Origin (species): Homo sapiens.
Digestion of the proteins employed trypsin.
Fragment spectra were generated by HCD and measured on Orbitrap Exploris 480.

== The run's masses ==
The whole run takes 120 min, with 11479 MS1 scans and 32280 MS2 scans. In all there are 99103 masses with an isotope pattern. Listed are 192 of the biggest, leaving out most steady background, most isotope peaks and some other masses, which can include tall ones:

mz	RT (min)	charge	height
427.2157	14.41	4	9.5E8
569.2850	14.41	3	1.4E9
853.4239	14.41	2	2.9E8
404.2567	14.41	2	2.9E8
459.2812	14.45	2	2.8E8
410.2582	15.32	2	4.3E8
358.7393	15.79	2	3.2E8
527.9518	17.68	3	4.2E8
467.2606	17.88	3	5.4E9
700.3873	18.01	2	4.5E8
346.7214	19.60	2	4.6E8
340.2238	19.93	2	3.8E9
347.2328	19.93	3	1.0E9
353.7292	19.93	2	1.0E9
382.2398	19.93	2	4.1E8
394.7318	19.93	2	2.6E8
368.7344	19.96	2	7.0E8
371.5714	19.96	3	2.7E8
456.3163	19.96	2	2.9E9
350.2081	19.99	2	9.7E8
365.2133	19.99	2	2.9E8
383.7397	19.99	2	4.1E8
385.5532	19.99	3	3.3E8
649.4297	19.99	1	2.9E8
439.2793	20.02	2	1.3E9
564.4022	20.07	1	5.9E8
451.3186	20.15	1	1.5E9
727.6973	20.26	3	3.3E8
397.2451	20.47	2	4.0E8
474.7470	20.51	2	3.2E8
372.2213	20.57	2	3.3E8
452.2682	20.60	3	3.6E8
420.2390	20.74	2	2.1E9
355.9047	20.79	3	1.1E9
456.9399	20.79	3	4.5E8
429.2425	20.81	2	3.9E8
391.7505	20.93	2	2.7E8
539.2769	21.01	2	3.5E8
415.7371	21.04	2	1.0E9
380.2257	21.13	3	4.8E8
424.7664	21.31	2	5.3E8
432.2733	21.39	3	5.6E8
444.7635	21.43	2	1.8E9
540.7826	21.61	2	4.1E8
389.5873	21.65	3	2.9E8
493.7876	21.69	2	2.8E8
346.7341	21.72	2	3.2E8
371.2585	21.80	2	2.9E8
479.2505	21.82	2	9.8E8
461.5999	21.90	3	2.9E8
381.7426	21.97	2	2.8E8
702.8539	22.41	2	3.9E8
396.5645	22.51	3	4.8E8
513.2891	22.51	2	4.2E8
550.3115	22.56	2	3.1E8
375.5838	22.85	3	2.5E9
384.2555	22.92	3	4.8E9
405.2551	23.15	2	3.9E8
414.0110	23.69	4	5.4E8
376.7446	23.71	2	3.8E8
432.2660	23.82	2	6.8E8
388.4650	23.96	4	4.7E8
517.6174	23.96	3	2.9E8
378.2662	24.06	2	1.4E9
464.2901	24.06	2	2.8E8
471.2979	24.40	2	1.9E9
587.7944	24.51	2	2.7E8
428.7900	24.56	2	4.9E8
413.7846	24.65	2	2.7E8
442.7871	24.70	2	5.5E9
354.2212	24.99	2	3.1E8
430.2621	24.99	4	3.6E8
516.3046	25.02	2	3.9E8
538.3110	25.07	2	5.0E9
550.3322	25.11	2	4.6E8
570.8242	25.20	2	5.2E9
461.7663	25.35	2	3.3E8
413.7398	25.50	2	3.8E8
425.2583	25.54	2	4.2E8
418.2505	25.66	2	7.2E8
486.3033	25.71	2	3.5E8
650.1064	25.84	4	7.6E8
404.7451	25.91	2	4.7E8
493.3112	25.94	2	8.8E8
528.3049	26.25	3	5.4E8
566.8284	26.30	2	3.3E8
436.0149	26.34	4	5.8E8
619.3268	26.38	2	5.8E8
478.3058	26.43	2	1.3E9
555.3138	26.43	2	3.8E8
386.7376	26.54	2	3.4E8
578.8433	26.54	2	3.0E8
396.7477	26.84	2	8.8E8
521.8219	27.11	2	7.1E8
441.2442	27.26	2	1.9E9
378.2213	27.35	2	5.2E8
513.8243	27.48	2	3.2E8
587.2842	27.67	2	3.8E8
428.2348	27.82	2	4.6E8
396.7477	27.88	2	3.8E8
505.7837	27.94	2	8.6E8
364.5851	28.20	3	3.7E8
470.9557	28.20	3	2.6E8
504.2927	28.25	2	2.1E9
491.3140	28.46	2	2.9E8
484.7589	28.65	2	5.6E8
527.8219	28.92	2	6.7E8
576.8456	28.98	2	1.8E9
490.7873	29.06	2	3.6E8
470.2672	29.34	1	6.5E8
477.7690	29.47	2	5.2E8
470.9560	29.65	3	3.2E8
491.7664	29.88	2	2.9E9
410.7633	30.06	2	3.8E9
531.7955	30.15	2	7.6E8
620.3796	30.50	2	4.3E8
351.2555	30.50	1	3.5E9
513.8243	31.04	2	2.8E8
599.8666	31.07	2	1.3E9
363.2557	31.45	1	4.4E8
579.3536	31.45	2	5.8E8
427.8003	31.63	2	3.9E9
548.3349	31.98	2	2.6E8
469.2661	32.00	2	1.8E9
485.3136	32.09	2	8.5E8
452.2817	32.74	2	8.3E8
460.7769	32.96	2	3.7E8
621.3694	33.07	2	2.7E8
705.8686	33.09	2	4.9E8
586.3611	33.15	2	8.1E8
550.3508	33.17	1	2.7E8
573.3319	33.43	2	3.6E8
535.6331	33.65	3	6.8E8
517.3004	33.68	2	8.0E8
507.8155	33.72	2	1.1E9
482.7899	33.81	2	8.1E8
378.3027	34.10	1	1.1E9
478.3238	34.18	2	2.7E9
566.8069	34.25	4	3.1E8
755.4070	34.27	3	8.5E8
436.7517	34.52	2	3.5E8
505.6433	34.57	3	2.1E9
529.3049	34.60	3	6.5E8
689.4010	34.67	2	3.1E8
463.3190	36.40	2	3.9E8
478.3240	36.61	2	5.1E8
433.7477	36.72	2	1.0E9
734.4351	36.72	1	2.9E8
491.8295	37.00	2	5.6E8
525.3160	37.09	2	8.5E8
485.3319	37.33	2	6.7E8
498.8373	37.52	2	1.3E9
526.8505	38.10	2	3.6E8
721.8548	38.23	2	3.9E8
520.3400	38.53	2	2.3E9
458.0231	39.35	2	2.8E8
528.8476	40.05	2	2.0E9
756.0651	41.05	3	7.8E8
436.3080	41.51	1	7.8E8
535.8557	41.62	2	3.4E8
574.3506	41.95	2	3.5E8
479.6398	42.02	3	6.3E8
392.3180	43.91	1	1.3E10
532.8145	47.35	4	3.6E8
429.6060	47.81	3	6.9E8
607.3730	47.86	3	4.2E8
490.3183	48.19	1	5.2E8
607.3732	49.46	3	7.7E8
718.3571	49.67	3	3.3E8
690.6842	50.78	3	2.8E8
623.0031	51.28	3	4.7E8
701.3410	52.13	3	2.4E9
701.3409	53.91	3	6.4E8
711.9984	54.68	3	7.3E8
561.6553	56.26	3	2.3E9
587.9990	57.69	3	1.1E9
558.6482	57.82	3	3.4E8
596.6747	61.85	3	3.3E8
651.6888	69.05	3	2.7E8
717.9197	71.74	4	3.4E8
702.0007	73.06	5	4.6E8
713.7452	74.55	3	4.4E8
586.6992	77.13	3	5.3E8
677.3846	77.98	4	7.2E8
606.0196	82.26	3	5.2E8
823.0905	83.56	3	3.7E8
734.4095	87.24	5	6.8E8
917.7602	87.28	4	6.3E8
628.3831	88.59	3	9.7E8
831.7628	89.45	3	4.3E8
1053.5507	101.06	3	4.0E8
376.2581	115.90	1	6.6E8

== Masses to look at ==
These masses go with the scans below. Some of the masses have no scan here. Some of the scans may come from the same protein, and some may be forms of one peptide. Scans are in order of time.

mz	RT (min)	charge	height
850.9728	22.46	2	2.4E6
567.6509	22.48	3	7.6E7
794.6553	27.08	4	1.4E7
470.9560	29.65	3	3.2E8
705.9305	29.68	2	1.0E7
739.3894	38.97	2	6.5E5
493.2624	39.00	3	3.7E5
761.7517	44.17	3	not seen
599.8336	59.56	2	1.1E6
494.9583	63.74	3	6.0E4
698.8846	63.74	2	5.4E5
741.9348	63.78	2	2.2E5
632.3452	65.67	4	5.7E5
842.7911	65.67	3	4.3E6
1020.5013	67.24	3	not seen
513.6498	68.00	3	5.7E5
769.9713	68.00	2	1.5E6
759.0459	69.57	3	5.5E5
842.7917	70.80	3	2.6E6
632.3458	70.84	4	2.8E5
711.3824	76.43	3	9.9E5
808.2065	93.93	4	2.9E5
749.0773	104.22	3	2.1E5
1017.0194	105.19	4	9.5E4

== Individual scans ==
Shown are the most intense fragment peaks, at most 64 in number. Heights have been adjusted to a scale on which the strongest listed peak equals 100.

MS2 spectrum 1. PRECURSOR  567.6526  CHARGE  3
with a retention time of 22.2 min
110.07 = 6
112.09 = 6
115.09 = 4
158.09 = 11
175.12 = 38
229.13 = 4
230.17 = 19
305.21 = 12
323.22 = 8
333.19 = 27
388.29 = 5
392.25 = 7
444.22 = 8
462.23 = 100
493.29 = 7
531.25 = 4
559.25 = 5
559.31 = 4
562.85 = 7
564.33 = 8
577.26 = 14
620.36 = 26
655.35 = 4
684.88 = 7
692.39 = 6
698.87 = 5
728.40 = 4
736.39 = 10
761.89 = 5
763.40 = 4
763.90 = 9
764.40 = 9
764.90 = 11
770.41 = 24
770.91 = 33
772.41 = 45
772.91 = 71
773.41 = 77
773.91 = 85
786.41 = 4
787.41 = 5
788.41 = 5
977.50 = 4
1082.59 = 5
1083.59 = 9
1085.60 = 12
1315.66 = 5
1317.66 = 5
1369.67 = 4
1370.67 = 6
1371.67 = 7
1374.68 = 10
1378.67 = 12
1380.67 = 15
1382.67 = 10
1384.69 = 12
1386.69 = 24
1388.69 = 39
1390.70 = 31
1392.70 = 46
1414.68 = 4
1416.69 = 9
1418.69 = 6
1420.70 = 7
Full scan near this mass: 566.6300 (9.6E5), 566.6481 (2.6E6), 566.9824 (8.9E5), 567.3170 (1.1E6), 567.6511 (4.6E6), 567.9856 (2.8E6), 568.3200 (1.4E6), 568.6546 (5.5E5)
First choice: (+304.21)-STAQK(+304.21)N(+0.98)ESAR
Confidence: 99%
Source protein: Myosin-11 (MYH11, P35749)
Ion assignments: y1 = 175.12, y3 = 333.19, y4 = 462.23, y5 = 577.26, y9^2 = 655.35, b1 = 392.25, b2 = 493.29, b3 = 564.33, b4 = 692.39, b5^2 = 562.85, b6^2 = 620.36, b7^2 = 684.88, b8^2 = 728.40, y1-17 = 158.09, y2-17 = 229.13, y4-18 = 444.22, y5-18 = 559.25, internal K(+304.21)N(+0.98)ES = 764.40, Imm-R-17 = 112.09, intact tag = 305.21

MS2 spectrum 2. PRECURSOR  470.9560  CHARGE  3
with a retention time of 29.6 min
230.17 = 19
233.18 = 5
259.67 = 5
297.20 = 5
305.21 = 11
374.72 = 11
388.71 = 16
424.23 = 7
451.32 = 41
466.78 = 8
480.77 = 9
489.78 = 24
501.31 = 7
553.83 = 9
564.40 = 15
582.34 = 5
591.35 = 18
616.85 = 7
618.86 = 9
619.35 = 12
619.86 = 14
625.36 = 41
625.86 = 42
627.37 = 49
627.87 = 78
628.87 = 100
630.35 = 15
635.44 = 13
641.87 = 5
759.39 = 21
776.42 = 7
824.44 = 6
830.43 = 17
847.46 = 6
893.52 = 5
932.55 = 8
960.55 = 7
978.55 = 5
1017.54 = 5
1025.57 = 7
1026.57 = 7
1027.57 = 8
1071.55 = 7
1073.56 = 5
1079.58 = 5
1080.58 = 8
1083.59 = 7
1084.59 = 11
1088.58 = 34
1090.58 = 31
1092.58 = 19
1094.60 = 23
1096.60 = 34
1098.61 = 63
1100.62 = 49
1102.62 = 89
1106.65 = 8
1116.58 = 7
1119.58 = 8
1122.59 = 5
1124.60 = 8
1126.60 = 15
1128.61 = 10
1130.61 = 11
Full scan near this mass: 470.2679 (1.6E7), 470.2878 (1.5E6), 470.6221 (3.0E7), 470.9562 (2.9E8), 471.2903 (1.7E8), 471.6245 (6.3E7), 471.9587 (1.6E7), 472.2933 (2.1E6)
First choice: (+304.21)-GREEAIK(+304.21)
Confidence: 95%
Source protein: Myosin-11 (MYH11, P35749)
Ion assignments: y1 = 451.32, y2 = 564.40, y3 = 635.44, y5 = 893.52, b2^2 = 259.67, b4 = 776.42, b4^2 = 388.71, b5 = 847.46, b5^2 = 424.23, b6 = 960.55, b6^2 = 480.77, b2-17 = 501.31, b3-17 = 630.35, b4-17 = 759.39, b5-17 = 830.43, a6 = 932.55, intact tag = 305.21

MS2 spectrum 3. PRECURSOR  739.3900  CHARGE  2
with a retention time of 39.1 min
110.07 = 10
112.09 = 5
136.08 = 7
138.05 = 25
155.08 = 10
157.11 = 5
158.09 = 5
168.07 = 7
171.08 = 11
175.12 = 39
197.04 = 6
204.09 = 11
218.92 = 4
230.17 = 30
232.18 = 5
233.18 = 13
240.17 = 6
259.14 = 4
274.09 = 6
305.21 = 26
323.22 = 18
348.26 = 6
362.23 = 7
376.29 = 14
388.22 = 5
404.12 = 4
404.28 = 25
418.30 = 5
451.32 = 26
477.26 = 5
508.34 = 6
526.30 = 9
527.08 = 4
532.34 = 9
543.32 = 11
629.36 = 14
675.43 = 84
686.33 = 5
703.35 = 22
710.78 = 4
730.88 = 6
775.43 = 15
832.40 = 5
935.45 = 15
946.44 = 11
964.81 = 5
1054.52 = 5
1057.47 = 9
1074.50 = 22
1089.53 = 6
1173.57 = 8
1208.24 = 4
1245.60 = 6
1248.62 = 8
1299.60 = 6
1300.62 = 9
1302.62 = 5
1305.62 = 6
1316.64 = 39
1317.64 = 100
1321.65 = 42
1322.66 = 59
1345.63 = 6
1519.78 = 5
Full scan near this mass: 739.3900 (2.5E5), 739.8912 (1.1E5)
First choice: (+304.21)-VQNEC(+57.02)PGITR
Confidence: 99%
Source protein: Carboxypeptidase N catalytic chain (CPN1, P15169)
Ion assignments: y1 = 175.12, y5 = 543.32, y6 = 703.35, y7 = 832.40, y8 = 946.44, y9 = 1074.50, b1 = 404.28, b2 = 532.34, b4 = 775.43, b5 = 935.45, b7 = 1089.53, y1-18 = 157.11, y1-17 = 158.09, y2-17 = 259.14, y5-17 = 526.30, y6-17 = 686.33, y9-17 = 1057.47, b3-17 = 629.36, a1 = 376.29, precursor-17^2 = 730.88, internal NEC(+57.02) = 404.12, Imm-R-17 = 112.09, intact tag = 305.21

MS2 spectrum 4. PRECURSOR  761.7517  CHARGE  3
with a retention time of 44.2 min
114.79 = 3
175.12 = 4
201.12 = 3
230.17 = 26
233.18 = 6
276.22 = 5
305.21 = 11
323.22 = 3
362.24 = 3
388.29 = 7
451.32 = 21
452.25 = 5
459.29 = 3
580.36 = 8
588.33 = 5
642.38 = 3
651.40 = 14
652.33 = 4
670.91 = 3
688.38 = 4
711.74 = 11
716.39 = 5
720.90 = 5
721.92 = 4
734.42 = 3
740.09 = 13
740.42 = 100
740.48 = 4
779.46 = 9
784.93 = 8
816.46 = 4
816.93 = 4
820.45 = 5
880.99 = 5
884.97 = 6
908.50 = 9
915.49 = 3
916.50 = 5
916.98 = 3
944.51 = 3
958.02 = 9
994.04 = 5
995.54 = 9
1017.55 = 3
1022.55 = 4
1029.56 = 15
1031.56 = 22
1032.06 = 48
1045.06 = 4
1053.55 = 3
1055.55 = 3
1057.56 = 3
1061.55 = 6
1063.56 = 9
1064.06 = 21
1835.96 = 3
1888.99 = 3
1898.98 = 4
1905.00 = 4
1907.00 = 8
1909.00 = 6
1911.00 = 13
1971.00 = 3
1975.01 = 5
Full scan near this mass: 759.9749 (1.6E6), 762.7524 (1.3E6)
First choice: (+304.21)-M(+15.99)AEQYK(+304.21)EQAEK(+304.21)
Confidence: 99%
Source protein: Myosin-11 (MYH11, P35749)
Ion assignments: y1 = 451.32, y2 = 580.36, y3 = 651.40, y4 = 779.46, y5 = 908.50, y6^2 = 670.91, y8^2 = 816.46, y9^2 = 880.99, y10^2 = 916.50, b1 = 452.25, b3 = 652.33, b6^2 = 688.38, b8^2 = 816.93, b2-64 = 459.29, b3-64 = 588.33, b4-64 = 716.39, precursor-64^3 = 740.42, intact tag = 305.21

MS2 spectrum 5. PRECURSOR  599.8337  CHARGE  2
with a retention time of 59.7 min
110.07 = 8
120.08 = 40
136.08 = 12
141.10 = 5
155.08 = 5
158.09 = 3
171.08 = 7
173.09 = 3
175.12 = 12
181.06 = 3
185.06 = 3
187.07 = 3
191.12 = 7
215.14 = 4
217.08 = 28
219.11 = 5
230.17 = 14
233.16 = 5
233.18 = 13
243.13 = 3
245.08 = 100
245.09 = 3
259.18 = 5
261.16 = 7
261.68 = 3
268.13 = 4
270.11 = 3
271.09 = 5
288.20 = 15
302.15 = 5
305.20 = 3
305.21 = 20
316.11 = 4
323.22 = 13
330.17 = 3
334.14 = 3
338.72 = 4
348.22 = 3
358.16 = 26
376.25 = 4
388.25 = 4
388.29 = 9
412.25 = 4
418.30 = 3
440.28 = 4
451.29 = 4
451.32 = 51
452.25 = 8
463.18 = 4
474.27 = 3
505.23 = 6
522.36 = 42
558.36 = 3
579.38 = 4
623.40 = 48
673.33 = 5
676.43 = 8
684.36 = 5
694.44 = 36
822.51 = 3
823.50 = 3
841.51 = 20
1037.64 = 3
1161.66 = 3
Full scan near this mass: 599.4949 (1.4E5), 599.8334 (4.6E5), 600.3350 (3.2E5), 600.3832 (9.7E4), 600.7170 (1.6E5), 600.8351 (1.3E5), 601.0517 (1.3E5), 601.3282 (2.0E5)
First choice: DEIFATAK(+304.21)
Confidence: 99%
Source protein: Myosin-11 (MYH11, P35749)
Ion assignments: y1 = 451.32, y2 = 522.36, y3 = 623.40, y4 = 694.44, y5 = 841.51, b2 = 245.08, b3 = 358.16, b4 = 505.23, y4-18 = 676.43, y4-18^2 = 338.72, y5-18 = 823.50, y5-18^2 = 412.25, a2 = 217.08, a3 = 330.17, internal AT-18 = 155.08, internal AT = 173.09, internal FA-28 = 191.12, internal EI-28 = 215.14, internal FA = 219.11, internal IF-28 = 233.16, internal EI = 243.13, internal IF = 261.16, Imm-F = 120.08, intact tag = 305.21

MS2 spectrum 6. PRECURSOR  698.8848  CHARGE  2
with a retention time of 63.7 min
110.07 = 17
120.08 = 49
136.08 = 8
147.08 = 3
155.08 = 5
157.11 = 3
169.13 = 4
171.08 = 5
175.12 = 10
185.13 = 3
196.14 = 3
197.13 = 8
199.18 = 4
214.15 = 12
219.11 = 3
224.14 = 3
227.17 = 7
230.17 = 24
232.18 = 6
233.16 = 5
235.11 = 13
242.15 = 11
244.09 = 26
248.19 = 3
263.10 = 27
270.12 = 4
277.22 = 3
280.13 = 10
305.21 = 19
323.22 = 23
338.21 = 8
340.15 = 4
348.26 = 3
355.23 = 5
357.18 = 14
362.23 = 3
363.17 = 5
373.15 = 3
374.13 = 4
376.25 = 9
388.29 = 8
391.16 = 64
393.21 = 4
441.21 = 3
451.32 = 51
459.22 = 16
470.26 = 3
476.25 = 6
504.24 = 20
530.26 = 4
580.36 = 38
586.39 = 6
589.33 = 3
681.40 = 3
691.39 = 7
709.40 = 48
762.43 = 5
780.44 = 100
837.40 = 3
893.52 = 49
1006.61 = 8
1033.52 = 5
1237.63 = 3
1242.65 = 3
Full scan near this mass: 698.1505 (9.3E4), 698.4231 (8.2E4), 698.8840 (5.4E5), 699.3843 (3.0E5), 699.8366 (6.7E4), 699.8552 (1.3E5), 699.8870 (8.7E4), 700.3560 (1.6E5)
First choice: FDQLLAEEK(+304.21)
Confidence: 99%
Source protein: Myosin-11 (MYH11, P35749) (or a close relative)
Ion assignments: y1 = 451.32, y2 = 580.36, y3 = 709.40, y4 = 780.44, y5 = 893.52, y6 = 1006.61, b2 = 263.10, b3 = 391.16, b4 = 504.24, y3-18 = 691.39, y4-18 = 762.43, b3-18 = 373.15, b3-17 = 374.13, a2 = 235.11, a3 = 363.17, a4 = 476.25, internal LA = 185.13, internal LL-28 = 199.18, internal QL-28 = 214.15, internal LL = 227.17, internal QL = 242.15, internal DQ = 244.09, internal QLL = 355.23, internal DQL = 357.18, internal DQLL = 470.26, Imm-F = 120.08, intact tag = 305.21

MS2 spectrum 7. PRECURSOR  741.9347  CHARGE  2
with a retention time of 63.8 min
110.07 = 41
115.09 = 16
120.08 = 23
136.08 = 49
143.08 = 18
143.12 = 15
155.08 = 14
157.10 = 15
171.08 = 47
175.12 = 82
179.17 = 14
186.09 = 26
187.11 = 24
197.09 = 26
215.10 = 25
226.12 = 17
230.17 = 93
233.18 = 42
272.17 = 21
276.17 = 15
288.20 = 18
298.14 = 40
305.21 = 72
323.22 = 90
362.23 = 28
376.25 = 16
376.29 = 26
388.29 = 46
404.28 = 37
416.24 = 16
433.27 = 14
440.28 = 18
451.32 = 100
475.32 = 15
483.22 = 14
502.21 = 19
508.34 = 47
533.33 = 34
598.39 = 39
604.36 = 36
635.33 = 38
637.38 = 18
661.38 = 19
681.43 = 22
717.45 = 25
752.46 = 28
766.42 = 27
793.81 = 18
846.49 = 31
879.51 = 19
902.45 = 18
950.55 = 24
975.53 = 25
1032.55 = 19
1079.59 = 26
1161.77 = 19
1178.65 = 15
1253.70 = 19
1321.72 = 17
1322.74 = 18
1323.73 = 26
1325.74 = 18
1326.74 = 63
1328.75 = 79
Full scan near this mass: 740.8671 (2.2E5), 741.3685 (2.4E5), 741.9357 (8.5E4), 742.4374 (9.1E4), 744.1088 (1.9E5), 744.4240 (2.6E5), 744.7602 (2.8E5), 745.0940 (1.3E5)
First choice: (+304.21)-VEALEEGK(+304.21)
Confidence: 99%
Source protein: Myosin-11 (MYH11, P35749)
Ion assignments: y1 = 451.32, y2 = 508.34, y3 = 637.38, y4 = 766.42, y5 = 879.51, y6 = 950.55, y7 = 1079.59, b1 = 404.28, b2 = 533.33, b3 = 604.36, b4 = 717.45, b5 = 846.49, b6 = 975.53, b7 = 1032.55, a1 = 376.29, intact tag = 305.21

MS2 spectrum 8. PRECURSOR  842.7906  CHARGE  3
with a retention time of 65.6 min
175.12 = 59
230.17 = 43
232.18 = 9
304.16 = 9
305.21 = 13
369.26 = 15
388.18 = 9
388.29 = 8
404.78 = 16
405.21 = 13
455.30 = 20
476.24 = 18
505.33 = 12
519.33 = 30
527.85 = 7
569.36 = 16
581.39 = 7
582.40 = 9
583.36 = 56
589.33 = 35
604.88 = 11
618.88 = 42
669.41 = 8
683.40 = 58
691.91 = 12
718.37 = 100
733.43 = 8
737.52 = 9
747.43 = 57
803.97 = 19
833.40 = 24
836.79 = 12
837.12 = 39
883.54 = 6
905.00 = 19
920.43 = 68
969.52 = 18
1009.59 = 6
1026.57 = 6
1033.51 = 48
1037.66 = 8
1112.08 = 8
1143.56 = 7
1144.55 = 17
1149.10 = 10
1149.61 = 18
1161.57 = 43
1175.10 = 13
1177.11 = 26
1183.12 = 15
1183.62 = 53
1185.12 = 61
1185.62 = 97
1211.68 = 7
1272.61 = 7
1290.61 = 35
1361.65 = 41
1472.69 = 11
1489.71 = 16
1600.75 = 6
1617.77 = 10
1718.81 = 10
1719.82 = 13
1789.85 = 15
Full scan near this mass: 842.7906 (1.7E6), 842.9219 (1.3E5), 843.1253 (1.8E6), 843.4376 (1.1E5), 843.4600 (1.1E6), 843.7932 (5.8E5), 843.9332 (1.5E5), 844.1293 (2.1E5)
First choice: (+304.21)-K(+304.21)ATQQAEQLSN(+0.98)ELATER
Confidence: 99%
Source protein: Myosin-11 (MYH11, P35749)
Ion assignments: y1 = 175.12, y2 = 304.16, y3 = 405.21, y4 = 476.24, y5 = 589.33, y6 = 718.37, y7 = 833.40, y8 = 920.43, y9 = 1033.51, y10 = 1161.57, y11 = 1290.61, y12 = 1361.65, y13 = 1489.71, y14 = 1617.77, y15 = 1718.81, y16 = 1789.85, b1 = 737.52, b1^2 = 369.26, b2^2 = 404.78, b3^2 = 455.30, b4 = 1037.66, b4^2 = 519.33, b5^2 = 583.36, b6^2 = 618.88, b7^2 = 683.40, b8^2 = 747.43, b9^2 = 803.97, b11^2 = 905.00, b12^2 = 969.52, y3-17 = 388.18, y10-18 = 1143.56, y10-17 = 1144.55, y11-18 = 1272.61, y13-17 = 1472.69, y14-17 = 1600.75, precursor-18^3 = 836.79, precursor-17^3 = 837.12, intact tag = 305.21, y15 13C = 1719.82

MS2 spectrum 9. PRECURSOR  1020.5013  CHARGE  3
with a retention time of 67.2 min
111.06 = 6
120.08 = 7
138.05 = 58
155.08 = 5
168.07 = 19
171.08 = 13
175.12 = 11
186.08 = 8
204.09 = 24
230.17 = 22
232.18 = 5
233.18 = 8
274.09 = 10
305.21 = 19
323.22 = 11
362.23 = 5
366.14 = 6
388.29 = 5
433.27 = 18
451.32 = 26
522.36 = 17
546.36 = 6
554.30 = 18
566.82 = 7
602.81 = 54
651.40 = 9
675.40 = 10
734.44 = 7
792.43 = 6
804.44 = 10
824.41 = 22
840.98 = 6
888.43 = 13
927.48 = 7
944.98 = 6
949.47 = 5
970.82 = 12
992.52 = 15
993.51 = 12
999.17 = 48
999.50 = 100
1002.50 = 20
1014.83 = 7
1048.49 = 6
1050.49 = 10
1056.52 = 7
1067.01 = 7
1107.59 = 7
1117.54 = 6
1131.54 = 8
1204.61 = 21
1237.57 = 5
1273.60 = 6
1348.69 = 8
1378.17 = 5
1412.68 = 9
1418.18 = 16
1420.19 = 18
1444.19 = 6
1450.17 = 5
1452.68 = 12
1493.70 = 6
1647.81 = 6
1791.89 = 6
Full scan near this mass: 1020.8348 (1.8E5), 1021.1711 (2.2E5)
First choice: (+304.21)-QLEEERN(+0.98)SLQDQLDEEM(+15.99)EAK(+304.21)
Confidence: 98%
Source protein: Myosin-11 (MYH11, P35749)
Ion assignments: y1 = 451.32, y2 = 522.36, y3 = 651.40, y5 = 927.48, y6 = 1056.52, y9 = 1412.68, b1 = 433.27, b2 = 546.36, b3 = 675.40, b4 = 804.44, b7 = 1204.61, b7^2 = 602.81, b11 = 1647.81, b11^2 = 824.41, b12^2 = 888.43, b13^2 = 944.98, b14^2 = 1002.50, b15^2 = 1067.01, b16^2 = 1131.54, y4-64 = 734.44, y6-64 = 992.52, y9-64 = 1348.69, y13-64 = 1791.89, precursor-64^3 = 999.17, precursor-17^3 = 1014.83, intact tag = 305.21, precursor-64^3 13C = 999.50

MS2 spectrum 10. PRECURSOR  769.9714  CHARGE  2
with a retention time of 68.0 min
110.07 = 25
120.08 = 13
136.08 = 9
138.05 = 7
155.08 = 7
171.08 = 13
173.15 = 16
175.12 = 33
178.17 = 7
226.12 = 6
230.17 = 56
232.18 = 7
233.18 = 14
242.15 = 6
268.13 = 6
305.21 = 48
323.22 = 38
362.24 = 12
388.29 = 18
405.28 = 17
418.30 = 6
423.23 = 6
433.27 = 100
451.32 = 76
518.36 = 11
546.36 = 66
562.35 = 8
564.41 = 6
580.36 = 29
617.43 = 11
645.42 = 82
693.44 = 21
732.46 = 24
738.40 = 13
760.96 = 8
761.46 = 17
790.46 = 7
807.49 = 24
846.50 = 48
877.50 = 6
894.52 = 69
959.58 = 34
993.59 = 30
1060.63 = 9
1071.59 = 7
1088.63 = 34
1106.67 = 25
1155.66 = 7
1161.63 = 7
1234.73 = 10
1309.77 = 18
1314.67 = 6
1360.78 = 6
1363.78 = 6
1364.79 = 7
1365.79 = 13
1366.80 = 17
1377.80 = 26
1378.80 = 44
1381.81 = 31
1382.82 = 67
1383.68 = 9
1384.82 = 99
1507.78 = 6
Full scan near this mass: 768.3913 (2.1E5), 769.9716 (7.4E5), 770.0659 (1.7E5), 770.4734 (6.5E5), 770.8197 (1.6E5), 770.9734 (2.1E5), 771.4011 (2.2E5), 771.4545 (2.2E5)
First choice: (+304.21)-QLVSNLEK(+304.21)
Confidence: 99%
Source protein: Myosin-11 (MYH11, P35749)
Ion assignments: y1 = 451.32, y2 = 580.36, y3 = 693.44, y4 = 807.49, y5 = 894.52, y6 = 993.59, y7 = 1106.67, b1 = 433.27, b2 = 546.36, b3 = 645.42, b4 = 732.46, b5 = 846.50, b6 = 959.58, b7 = 1088.63, y2-18 = 562.35, y4-17 = 790.46, y5-17 = 877.50, b7-17 = 1071.59, a1 = 405.28, a2 = 518.36, a3 = 617.43, a7 = 1060.63, precursor-18^2 = 760.96, precursor-17^2 = 761.46, intact tag = 305.21

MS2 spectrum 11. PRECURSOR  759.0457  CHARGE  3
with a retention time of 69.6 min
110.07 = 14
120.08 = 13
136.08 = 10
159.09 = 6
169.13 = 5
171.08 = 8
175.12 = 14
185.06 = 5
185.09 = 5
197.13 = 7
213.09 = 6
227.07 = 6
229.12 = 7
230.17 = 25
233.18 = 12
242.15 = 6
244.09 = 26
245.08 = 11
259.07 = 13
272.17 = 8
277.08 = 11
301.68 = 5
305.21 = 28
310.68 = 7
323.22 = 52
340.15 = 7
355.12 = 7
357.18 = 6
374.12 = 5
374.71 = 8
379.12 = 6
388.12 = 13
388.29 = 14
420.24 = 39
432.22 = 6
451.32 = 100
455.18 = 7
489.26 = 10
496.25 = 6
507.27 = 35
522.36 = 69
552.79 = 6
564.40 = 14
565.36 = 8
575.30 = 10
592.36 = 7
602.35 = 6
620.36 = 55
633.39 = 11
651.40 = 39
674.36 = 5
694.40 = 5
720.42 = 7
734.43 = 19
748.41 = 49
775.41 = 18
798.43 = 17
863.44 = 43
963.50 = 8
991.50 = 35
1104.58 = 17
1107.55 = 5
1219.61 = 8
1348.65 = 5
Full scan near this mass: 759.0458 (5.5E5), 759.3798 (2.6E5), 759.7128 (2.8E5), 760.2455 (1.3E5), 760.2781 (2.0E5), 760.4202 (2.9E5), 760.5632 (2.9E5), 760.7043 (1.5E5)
Relative to scan 9, the neutral mass is about 784.37 Da lighter. Recurring here: that scan's y1, y2 and y3. Moved by the same mass: scan 9's b7 to 420.24 (b1 here), b11 to 863.44 (b5 here).
First choice: (+304.21)-N(+0.98)SLQDQLDEEM(+15.99)EAK(+304.21)
Confidence: 99%
Source protein: Myosin-11 (MYH11, P35749)
Ion assignments: y1 = 451.32, y2 = 522.36, y3 = 651.40, y4 = 798.43, b1 = 420.24, b2 = 507.27, b3 = 620.36, b4 = 748.41, b5 = 863.44, b6 = 991.50, b7 = 1104.58, b8 = 1219.61, b9 = 1348.65, y3-18 = 633.39, y4-64 = 734.43, y7-64 = 1107.55, b2-18 = 489.26, b3-18 = 602.35, a3 = 592.36, a4 = 720.42, a6 = 963.50, internal DE-18 = 227.07, internal LD = 229.12, internal LQ = 242.15, internal QD = 244.09, internal DE = 245.08, internal EM(+15.99)-18 = 259.07, internal EM(+15.99) = 277.08, internal LQD = 357.18, internal DEE = 374.12, intact tag = 305.21

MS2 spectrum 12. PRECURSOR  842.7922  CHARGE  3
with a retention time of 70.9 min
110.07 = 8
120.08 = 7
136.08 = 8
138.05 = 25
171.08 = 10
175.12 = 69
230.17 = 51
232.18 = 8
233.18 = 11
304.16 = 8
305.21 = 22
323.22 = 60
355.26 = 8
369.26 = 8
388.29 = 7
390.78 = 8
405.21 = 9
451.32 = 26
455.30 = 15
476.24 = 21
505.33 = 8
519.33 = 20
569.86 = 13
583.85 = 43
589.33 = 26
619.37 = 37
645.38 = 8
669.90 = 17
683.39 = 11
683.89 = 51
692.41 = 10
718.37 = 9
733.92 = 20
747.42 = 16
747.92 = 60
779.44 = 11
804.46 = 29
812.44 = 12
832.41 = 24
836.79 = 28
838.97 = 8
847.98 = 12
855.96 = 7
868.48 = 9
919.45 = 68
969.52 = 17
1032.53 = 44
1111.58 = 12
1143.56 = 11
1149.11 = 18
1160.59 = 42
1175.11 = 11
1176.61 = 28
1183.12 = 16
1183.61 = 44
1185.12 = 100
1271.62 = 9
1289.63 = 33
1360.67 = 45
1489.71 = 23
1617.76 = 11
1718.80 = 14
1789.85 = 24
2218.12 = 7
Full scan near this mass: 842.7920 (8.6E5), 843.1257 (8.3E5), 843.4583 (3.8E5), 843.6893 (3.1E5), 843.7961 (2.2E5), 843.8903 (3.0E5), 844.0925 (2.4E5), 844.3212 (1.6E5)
The same precursor as scan 8, but 5 min later. A modification may sit on another residue here, which would move the fragments between the two sites. Recurring here: scan 8's y3, y4, y5, y6, y13, y14, y15 and y16.
First choice: (+304.21)-K(+304.21)ATQQ(+0.98)AEQLSNELATER
Confidence: 99%
Source protein: Myosin-11 (MYH11, P35749)
Ion assignments: y1 = 175.12, y2 = 304.16, y3 = 405.21, y4 = 476.24, y5 = 589.33, y6 = 718.37, y7 = 832.41, y8 = 919.45, y9 = 1032.53, y10 = 1160.59, y11 = 1289.63, y12 = 1360.67, y13 = 1489.71, y14 = 1617.76, y15 = 1718.80, y16 = 1789.85, b1^2 = 369.26, b3^2 = 455.30, b4^2 = 519.33, b5^2 = 583.85, b6^2 = 619.37, b7^2 = 683.89, b8^2 = 747.92, b9^2 = 804.46, b10^2 = 847.98, b12^2 = 969.52, y10-17 = 1143.56, y11-18 = 1271.62, b10-18^2 = 838.97, precursor-18^3 = 836.79, intact tag = 305.21

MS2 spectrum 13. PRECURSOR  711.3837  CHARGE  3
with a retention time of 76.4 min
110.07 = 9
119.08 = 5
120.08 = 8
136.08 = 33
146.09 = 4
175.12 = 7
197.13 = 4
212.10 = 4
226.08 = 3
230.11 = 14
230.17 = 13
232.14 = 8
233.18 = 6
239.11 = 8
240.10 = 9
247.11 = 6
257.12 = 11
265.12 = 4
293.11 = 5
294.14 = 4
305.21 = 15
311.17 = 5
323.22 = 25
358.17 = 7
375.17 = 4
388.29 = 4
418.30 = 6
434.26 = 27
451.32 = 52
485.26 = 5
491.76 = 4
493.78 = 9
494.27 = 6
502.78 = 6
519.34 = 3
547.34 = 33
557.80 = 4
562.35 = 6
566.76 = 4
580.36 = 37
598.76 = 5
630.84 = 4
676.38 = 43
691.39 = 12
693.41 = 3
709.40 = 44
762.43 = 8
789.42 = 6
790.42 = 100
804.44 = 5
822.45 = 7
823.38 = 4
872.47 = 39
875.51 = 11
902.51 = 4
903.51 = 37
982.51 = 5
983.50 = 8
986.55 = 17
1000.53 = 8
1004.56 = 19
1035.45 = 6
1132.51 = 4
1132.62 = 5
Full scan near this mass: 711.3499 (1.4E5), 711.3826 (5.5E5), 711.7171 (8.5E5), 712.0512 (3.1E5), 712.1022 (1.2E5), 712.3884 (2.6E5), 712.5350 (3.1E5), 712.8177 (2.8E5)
First choice: (+304.21)-EIENLTQQYEEK(+304.21)
Confidence: 99%
Source protein: Myosin-11 (MYH11, P35749)
Ion assignments: y1 = 451.32, y2 = 580.36, y3 = 709.40, y4 = 872.47, y5 = 1000.53, b1 = 434.26, b2 = 547.34, b3 = 676.38, b4 = 790.42, b5 = 903.51, b6 = 1004.56, b7 = 1132.62, y2-18 = 562.35, y3-18 = 691.39, y5-18 = 982.51, y5-17 = 983.50, y5-18^2 = 491.76, b6-18 = 986.55, a2 = 519.34, a4 = 762.43, a5 = 875.51, internal TQ-18 = 212.10, internal TQ = 230.11, internal QQ = 257.12, internal YE-28 = 265.12, internal YE = 293.11, internal TQQ = 358.17, Imm-Y = 136.08, intact tag = 305.21

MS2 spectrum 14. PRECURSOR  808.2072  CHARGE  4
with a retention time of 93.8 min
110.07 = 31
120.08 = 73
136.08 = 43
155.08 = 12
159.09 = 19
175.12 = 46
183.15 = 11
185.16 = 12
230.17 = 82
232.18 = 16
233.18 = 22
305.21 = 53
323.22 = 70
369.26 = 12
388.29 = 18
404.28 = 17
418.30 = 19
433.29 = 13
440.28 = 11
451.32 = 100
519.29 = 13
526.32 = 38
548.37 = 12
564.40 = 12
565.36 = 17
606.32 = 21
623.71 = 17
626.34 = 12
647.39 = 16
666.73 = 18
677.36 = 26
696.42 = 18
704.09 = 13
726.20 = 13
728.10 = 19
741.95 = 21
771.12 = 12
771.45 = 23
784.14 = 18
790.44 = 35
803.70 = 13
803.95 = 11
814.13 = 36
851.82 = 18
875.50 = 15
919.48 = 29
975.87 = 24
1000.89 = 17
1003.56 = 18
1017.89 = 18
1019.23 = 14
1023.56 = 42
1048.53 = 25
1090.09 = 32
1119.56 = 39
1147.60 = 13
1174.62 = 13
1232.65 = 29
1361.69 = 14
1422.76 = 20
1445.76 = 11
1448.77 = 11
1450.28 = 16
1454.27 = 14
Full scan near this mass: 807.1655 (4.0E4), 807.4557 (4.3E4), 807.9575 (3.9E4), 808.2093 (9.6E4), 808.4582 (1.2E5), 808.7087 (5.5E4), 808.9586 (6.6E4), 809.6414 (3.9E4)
First choice: (+304.21)-K(+304.21)QADLEK(+304.21)E(+14.02)ELAEELASSLSGR
Confidence: 75%
Lower-ranked matches: (+304.21)-K(+304.21)QADLE(+14.02)K(+304.21)EELAEELASSLSGR 5%; (+304.21)-K(+304.21)QADLEK(+304.21)EE(+14.02)LAEELASSLSGR 5%
Positional isomers that this scan does not fully resolve.
Source protein: Myosin-11 (MYH11, P35749)
Ion assignments for the leading candidate: y1 = 175.12, y5 = 519.29, y6 = 606.32, y7 = 677.36, y8 = 790.44, y9 = 919.48, y10 = 1048.53, y11 = 1119.56, y12 = 1232.65, y13 = 1361.69, y17^2 = 1090.09, y18^2 = 1147.60, b1^2 = 369.26, b2^2 = 433.29, b4^2 = 526.32, b6^2 = 647.39, b8^3 = 623.71, b9^3 = 666.73, b11^3 = 728.10, b12^3 = 771.12, b13^3 = 814.13, b14^3 = 851.82, b15^3 = 875.50, precursor-18^4 = 803.70, precursor-17^4 = 803.95, intact tag = 305.21, b12^3 13C = 771.45

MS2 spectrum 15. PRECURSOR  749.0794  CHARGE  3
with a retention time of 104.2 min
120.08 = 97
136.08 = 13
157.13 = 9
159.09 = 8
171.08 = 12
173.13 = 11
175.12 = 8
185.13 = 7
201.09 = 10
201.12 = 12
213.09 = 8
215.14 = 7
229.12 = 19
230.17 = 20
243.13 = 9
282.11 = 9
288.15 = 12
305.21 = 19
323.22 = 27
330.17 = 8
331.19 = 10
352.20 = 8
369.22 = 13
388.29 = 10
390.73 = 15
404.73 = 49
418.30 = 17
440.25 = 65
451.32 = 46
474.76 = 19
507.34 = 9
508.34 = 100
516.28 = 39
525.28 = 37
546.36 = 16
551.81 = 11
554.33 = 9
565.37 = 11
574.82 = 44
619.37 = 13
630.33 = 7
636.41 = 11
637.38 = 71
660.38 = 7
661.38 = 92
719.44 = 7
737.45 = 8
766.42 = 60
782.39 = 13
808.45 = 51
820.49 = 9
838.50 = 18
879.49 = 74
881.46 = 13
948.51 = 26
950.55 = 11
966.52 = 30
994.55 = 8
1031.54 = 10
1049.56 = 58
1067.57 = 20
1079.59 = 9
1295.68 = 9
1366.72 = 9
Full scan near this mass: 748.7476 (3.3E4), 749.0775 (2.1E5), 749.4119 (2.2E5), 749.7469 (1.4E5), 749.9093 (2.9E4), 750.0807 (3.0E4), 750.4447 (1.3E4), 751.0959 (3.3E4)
Compared with scan 7, this peptide measures about 762.36 Da heavier. Recurring here: scan 7's y1, y2, y3, y4, y6 and y7. Moved by the same mass: scan 7's b2 to 1295.68 (b9 here), b3 to 1366.72 (b10 here).
First choice: (+304.21)-LQDFASTVEALEEGK(+304.21)
Confidence: 99%
Source protein: Myosin-11 (MYH11, P35749)
Ion assignments: y1 = 451.32, y2 = 508.34, y3 = 637.38, y4 = 766.42, y6 = 950.55, y7 = 1079.59, b1 = 418.30, b2 = 546.36, b3 = 661.38, b4 = 808.45, b5 = 879.49, b6 = 966.52, b7 = 1067.57, b9 = 1295.68, b10 = 1366.72, y3-18 = 619.37, b6-18 = 948.51, b7-18 = 1049.56, internal AL-28 = 157.13, internal TV-28 = 173.13, internal AL = 185.13, internal EA = 201.09, internal TV = 201.12, internal LE-28 = 215.14, internal VE = 229.12, internal LE = 243.13, internal STV = 288.15, internal TVE = 330.17, Imm-F = 120.08, intact tag = 305.21

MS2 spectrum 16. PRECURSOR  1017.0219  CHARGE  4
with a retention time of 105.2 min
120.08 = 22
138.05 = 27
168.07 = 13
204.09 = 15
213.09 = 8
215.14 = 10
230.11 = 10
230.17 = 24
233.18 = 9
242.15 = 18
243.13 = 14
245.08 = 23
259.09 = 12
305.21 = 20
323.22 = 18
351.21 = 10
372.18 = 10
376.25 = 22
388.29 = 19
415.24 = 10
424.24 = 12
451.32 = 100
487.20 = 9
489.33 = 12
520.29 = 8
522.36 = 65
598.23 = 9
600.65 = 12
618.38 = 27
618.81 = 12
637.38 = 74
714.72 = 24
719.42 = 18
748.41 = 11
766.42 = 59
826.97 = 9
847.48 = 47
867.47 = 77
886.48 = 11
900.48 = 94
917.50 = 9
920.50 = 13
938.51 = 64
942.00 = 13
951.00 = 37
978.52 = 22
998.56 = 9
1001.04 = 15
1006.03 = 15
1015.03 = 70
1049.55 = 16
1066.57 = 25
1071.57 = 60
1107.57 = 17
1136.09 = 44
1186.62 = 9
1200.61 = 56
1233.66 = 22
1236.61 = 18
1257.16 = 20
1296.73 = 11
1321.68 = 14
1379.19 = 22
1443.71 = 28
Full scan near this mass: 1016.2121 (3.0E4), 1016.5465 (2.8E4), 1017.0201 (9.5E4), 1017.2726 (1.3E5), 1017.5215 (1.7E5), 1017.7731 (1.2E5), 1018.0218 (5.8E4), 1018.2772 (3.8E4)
First choice: (+304.21)-ALETQMEEMK(+304.21)TQLEELEDELQATEDAK(+304.21)
Confidence: 99%
Source protein: Myosin-11 (MYH11, P35749)
Ion assignments: y1 = 451.32, y2 = 522.36, y3 = 637.38, y4 = 766.42, y5 = 867.47, y6 = 938.51, y7 = 1066.57, b1 = 376.25, b2 = 489.33, b3 = 618.38, b4 = 719.42, b5 = 847.48, b6 = 978.52, b7 = 1107.57, b8 = 1236.61, b10^2 = 900.48, b11^2 = 951.00, b12^2 = 1015.03, b13^2 = 1071.57, b14^2 = 1136.09, b15^2 = 1200.61, b16^2 = 1257.16, b17^2 = 1321.68, b18^2 = 1379.19, b19^2 = 1443.71, y4-18 = 748.41, y6-18 = 920.50, y7-17 = 1049.55, b11-18^2 = 942.00, b12-18^2 = 1006.03, internal LE-28 = 215.14, internal TQ = 230.11, internal QL = 242.15, internal LE = 243.13, internal ED = 245.08, internal EE = 259.09, internal LEE = 372.18, internal ELED = 487.20, intact tag = 305.21

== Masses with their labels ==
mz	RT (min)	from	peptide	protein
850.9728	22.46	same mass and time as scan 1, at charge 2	(+304.21)-STAQK(+304.21)N(+0.98)ESAR	MYH11
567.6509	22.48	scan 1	(+304.21)-STAQK(+304.21)N(+0.98)ESAR	MYH11
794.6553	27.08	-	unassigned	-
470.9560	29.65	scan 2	(+304.21)-GREEAIK(+304.21)	MYH11
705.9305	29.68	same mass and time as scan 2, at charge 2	(+304.21)-GREEAIK(+304.21)	MYH11
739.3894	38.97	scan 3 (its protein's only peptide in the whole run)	(+304.21)-VQNEC(+57.02)PGITR	CPN1 (rests on one peptide)
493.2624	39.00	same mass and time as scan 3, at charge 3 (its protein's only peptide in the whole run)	(+304.21)-VQNEC(+57.02)PGITR	CPN1 (rests on one peptide)
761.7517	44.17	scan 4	(+304.21)-M(+15.99)AEQYK(+304.21)EQAEK(+304.21)	MYH11
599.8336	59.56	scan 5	DEIFATAK(+304.21)	MYH11
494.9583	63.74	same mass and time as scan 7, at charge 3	(+304.21)-VEALEEGK(+304.21)	MYH11
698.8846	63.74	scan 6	FDQLLAEEK(+304.21)	MYH11 (or a close relative)
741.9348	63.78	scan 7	(+304.21)-VEALEEGK(+304.21)	MYH11
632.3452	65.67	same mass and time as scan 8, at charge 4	(+304.21)-K(+304.21)ATQQAEQLSN(+0.98)ELATER	MYH11
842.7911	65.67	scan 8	(+304.21)-K(+304.21)ATQQAEQLSN(+0.98)ELATER	MYH11
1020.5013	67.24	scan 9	(+304.21)-QLEEERN(+0.98)SLQDQLDEEM(+15.99)EAK(+304.21)	MYH11
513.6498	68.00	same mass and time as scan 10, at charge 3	(+304.21)-QLVSNLEK(+304.21)	MYH11
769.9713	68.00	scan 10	(+304.21)-QLVSNLEK(+304.21)	MYH11
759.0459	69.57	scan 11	(+304.21)-N(+0.98)SLQDQLDEEM(+15.99)EAK(+304.21)	MYH11
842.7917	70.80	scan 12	(+304.21)-K(+304.21)ATQQ(+0.98)AEQLSNELATER	MYH11
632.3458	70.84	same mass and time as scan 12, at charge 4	(+304.21)-K(+304.21)ATQQ(+0.98)AEQLSNELATER	MYH11
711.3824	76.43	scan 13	(+304.21)-EIENLTQQYEEK(+304.21)	MYH11
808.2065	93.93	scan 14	(+304.21)-K(+304.21)QADLEK(+304.21)E(+14.02)ELAEELASSLSGR (site uncertain)	MYH11
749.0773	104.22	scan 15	(+304.21)-LQDFASTVEALEEGK(+304.21)	MYH11
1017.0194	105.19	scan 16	(+304.21)-ALETQMEEMK(+304.21)TQLEELEDELQATEDAK(+304.21)	MYH11

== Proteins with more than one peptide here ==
- Scans 1, 2, 4, 5, 6, 7, 8, 9, 10, 11, 12, 13, 14, 15 and 16: 14 peptides of Myosin-11 (MYH11, P35749). These scans cover residues 1340-1359, 1380-1394, 1400-1411, 1441-1448, 1453-1461, 1536-1562, 1639-1645, 1669-1676, 1704-1724, 1761-1787 and 1864-1874 of its 1972 residues. 1 of the peptides could also come from a close relative.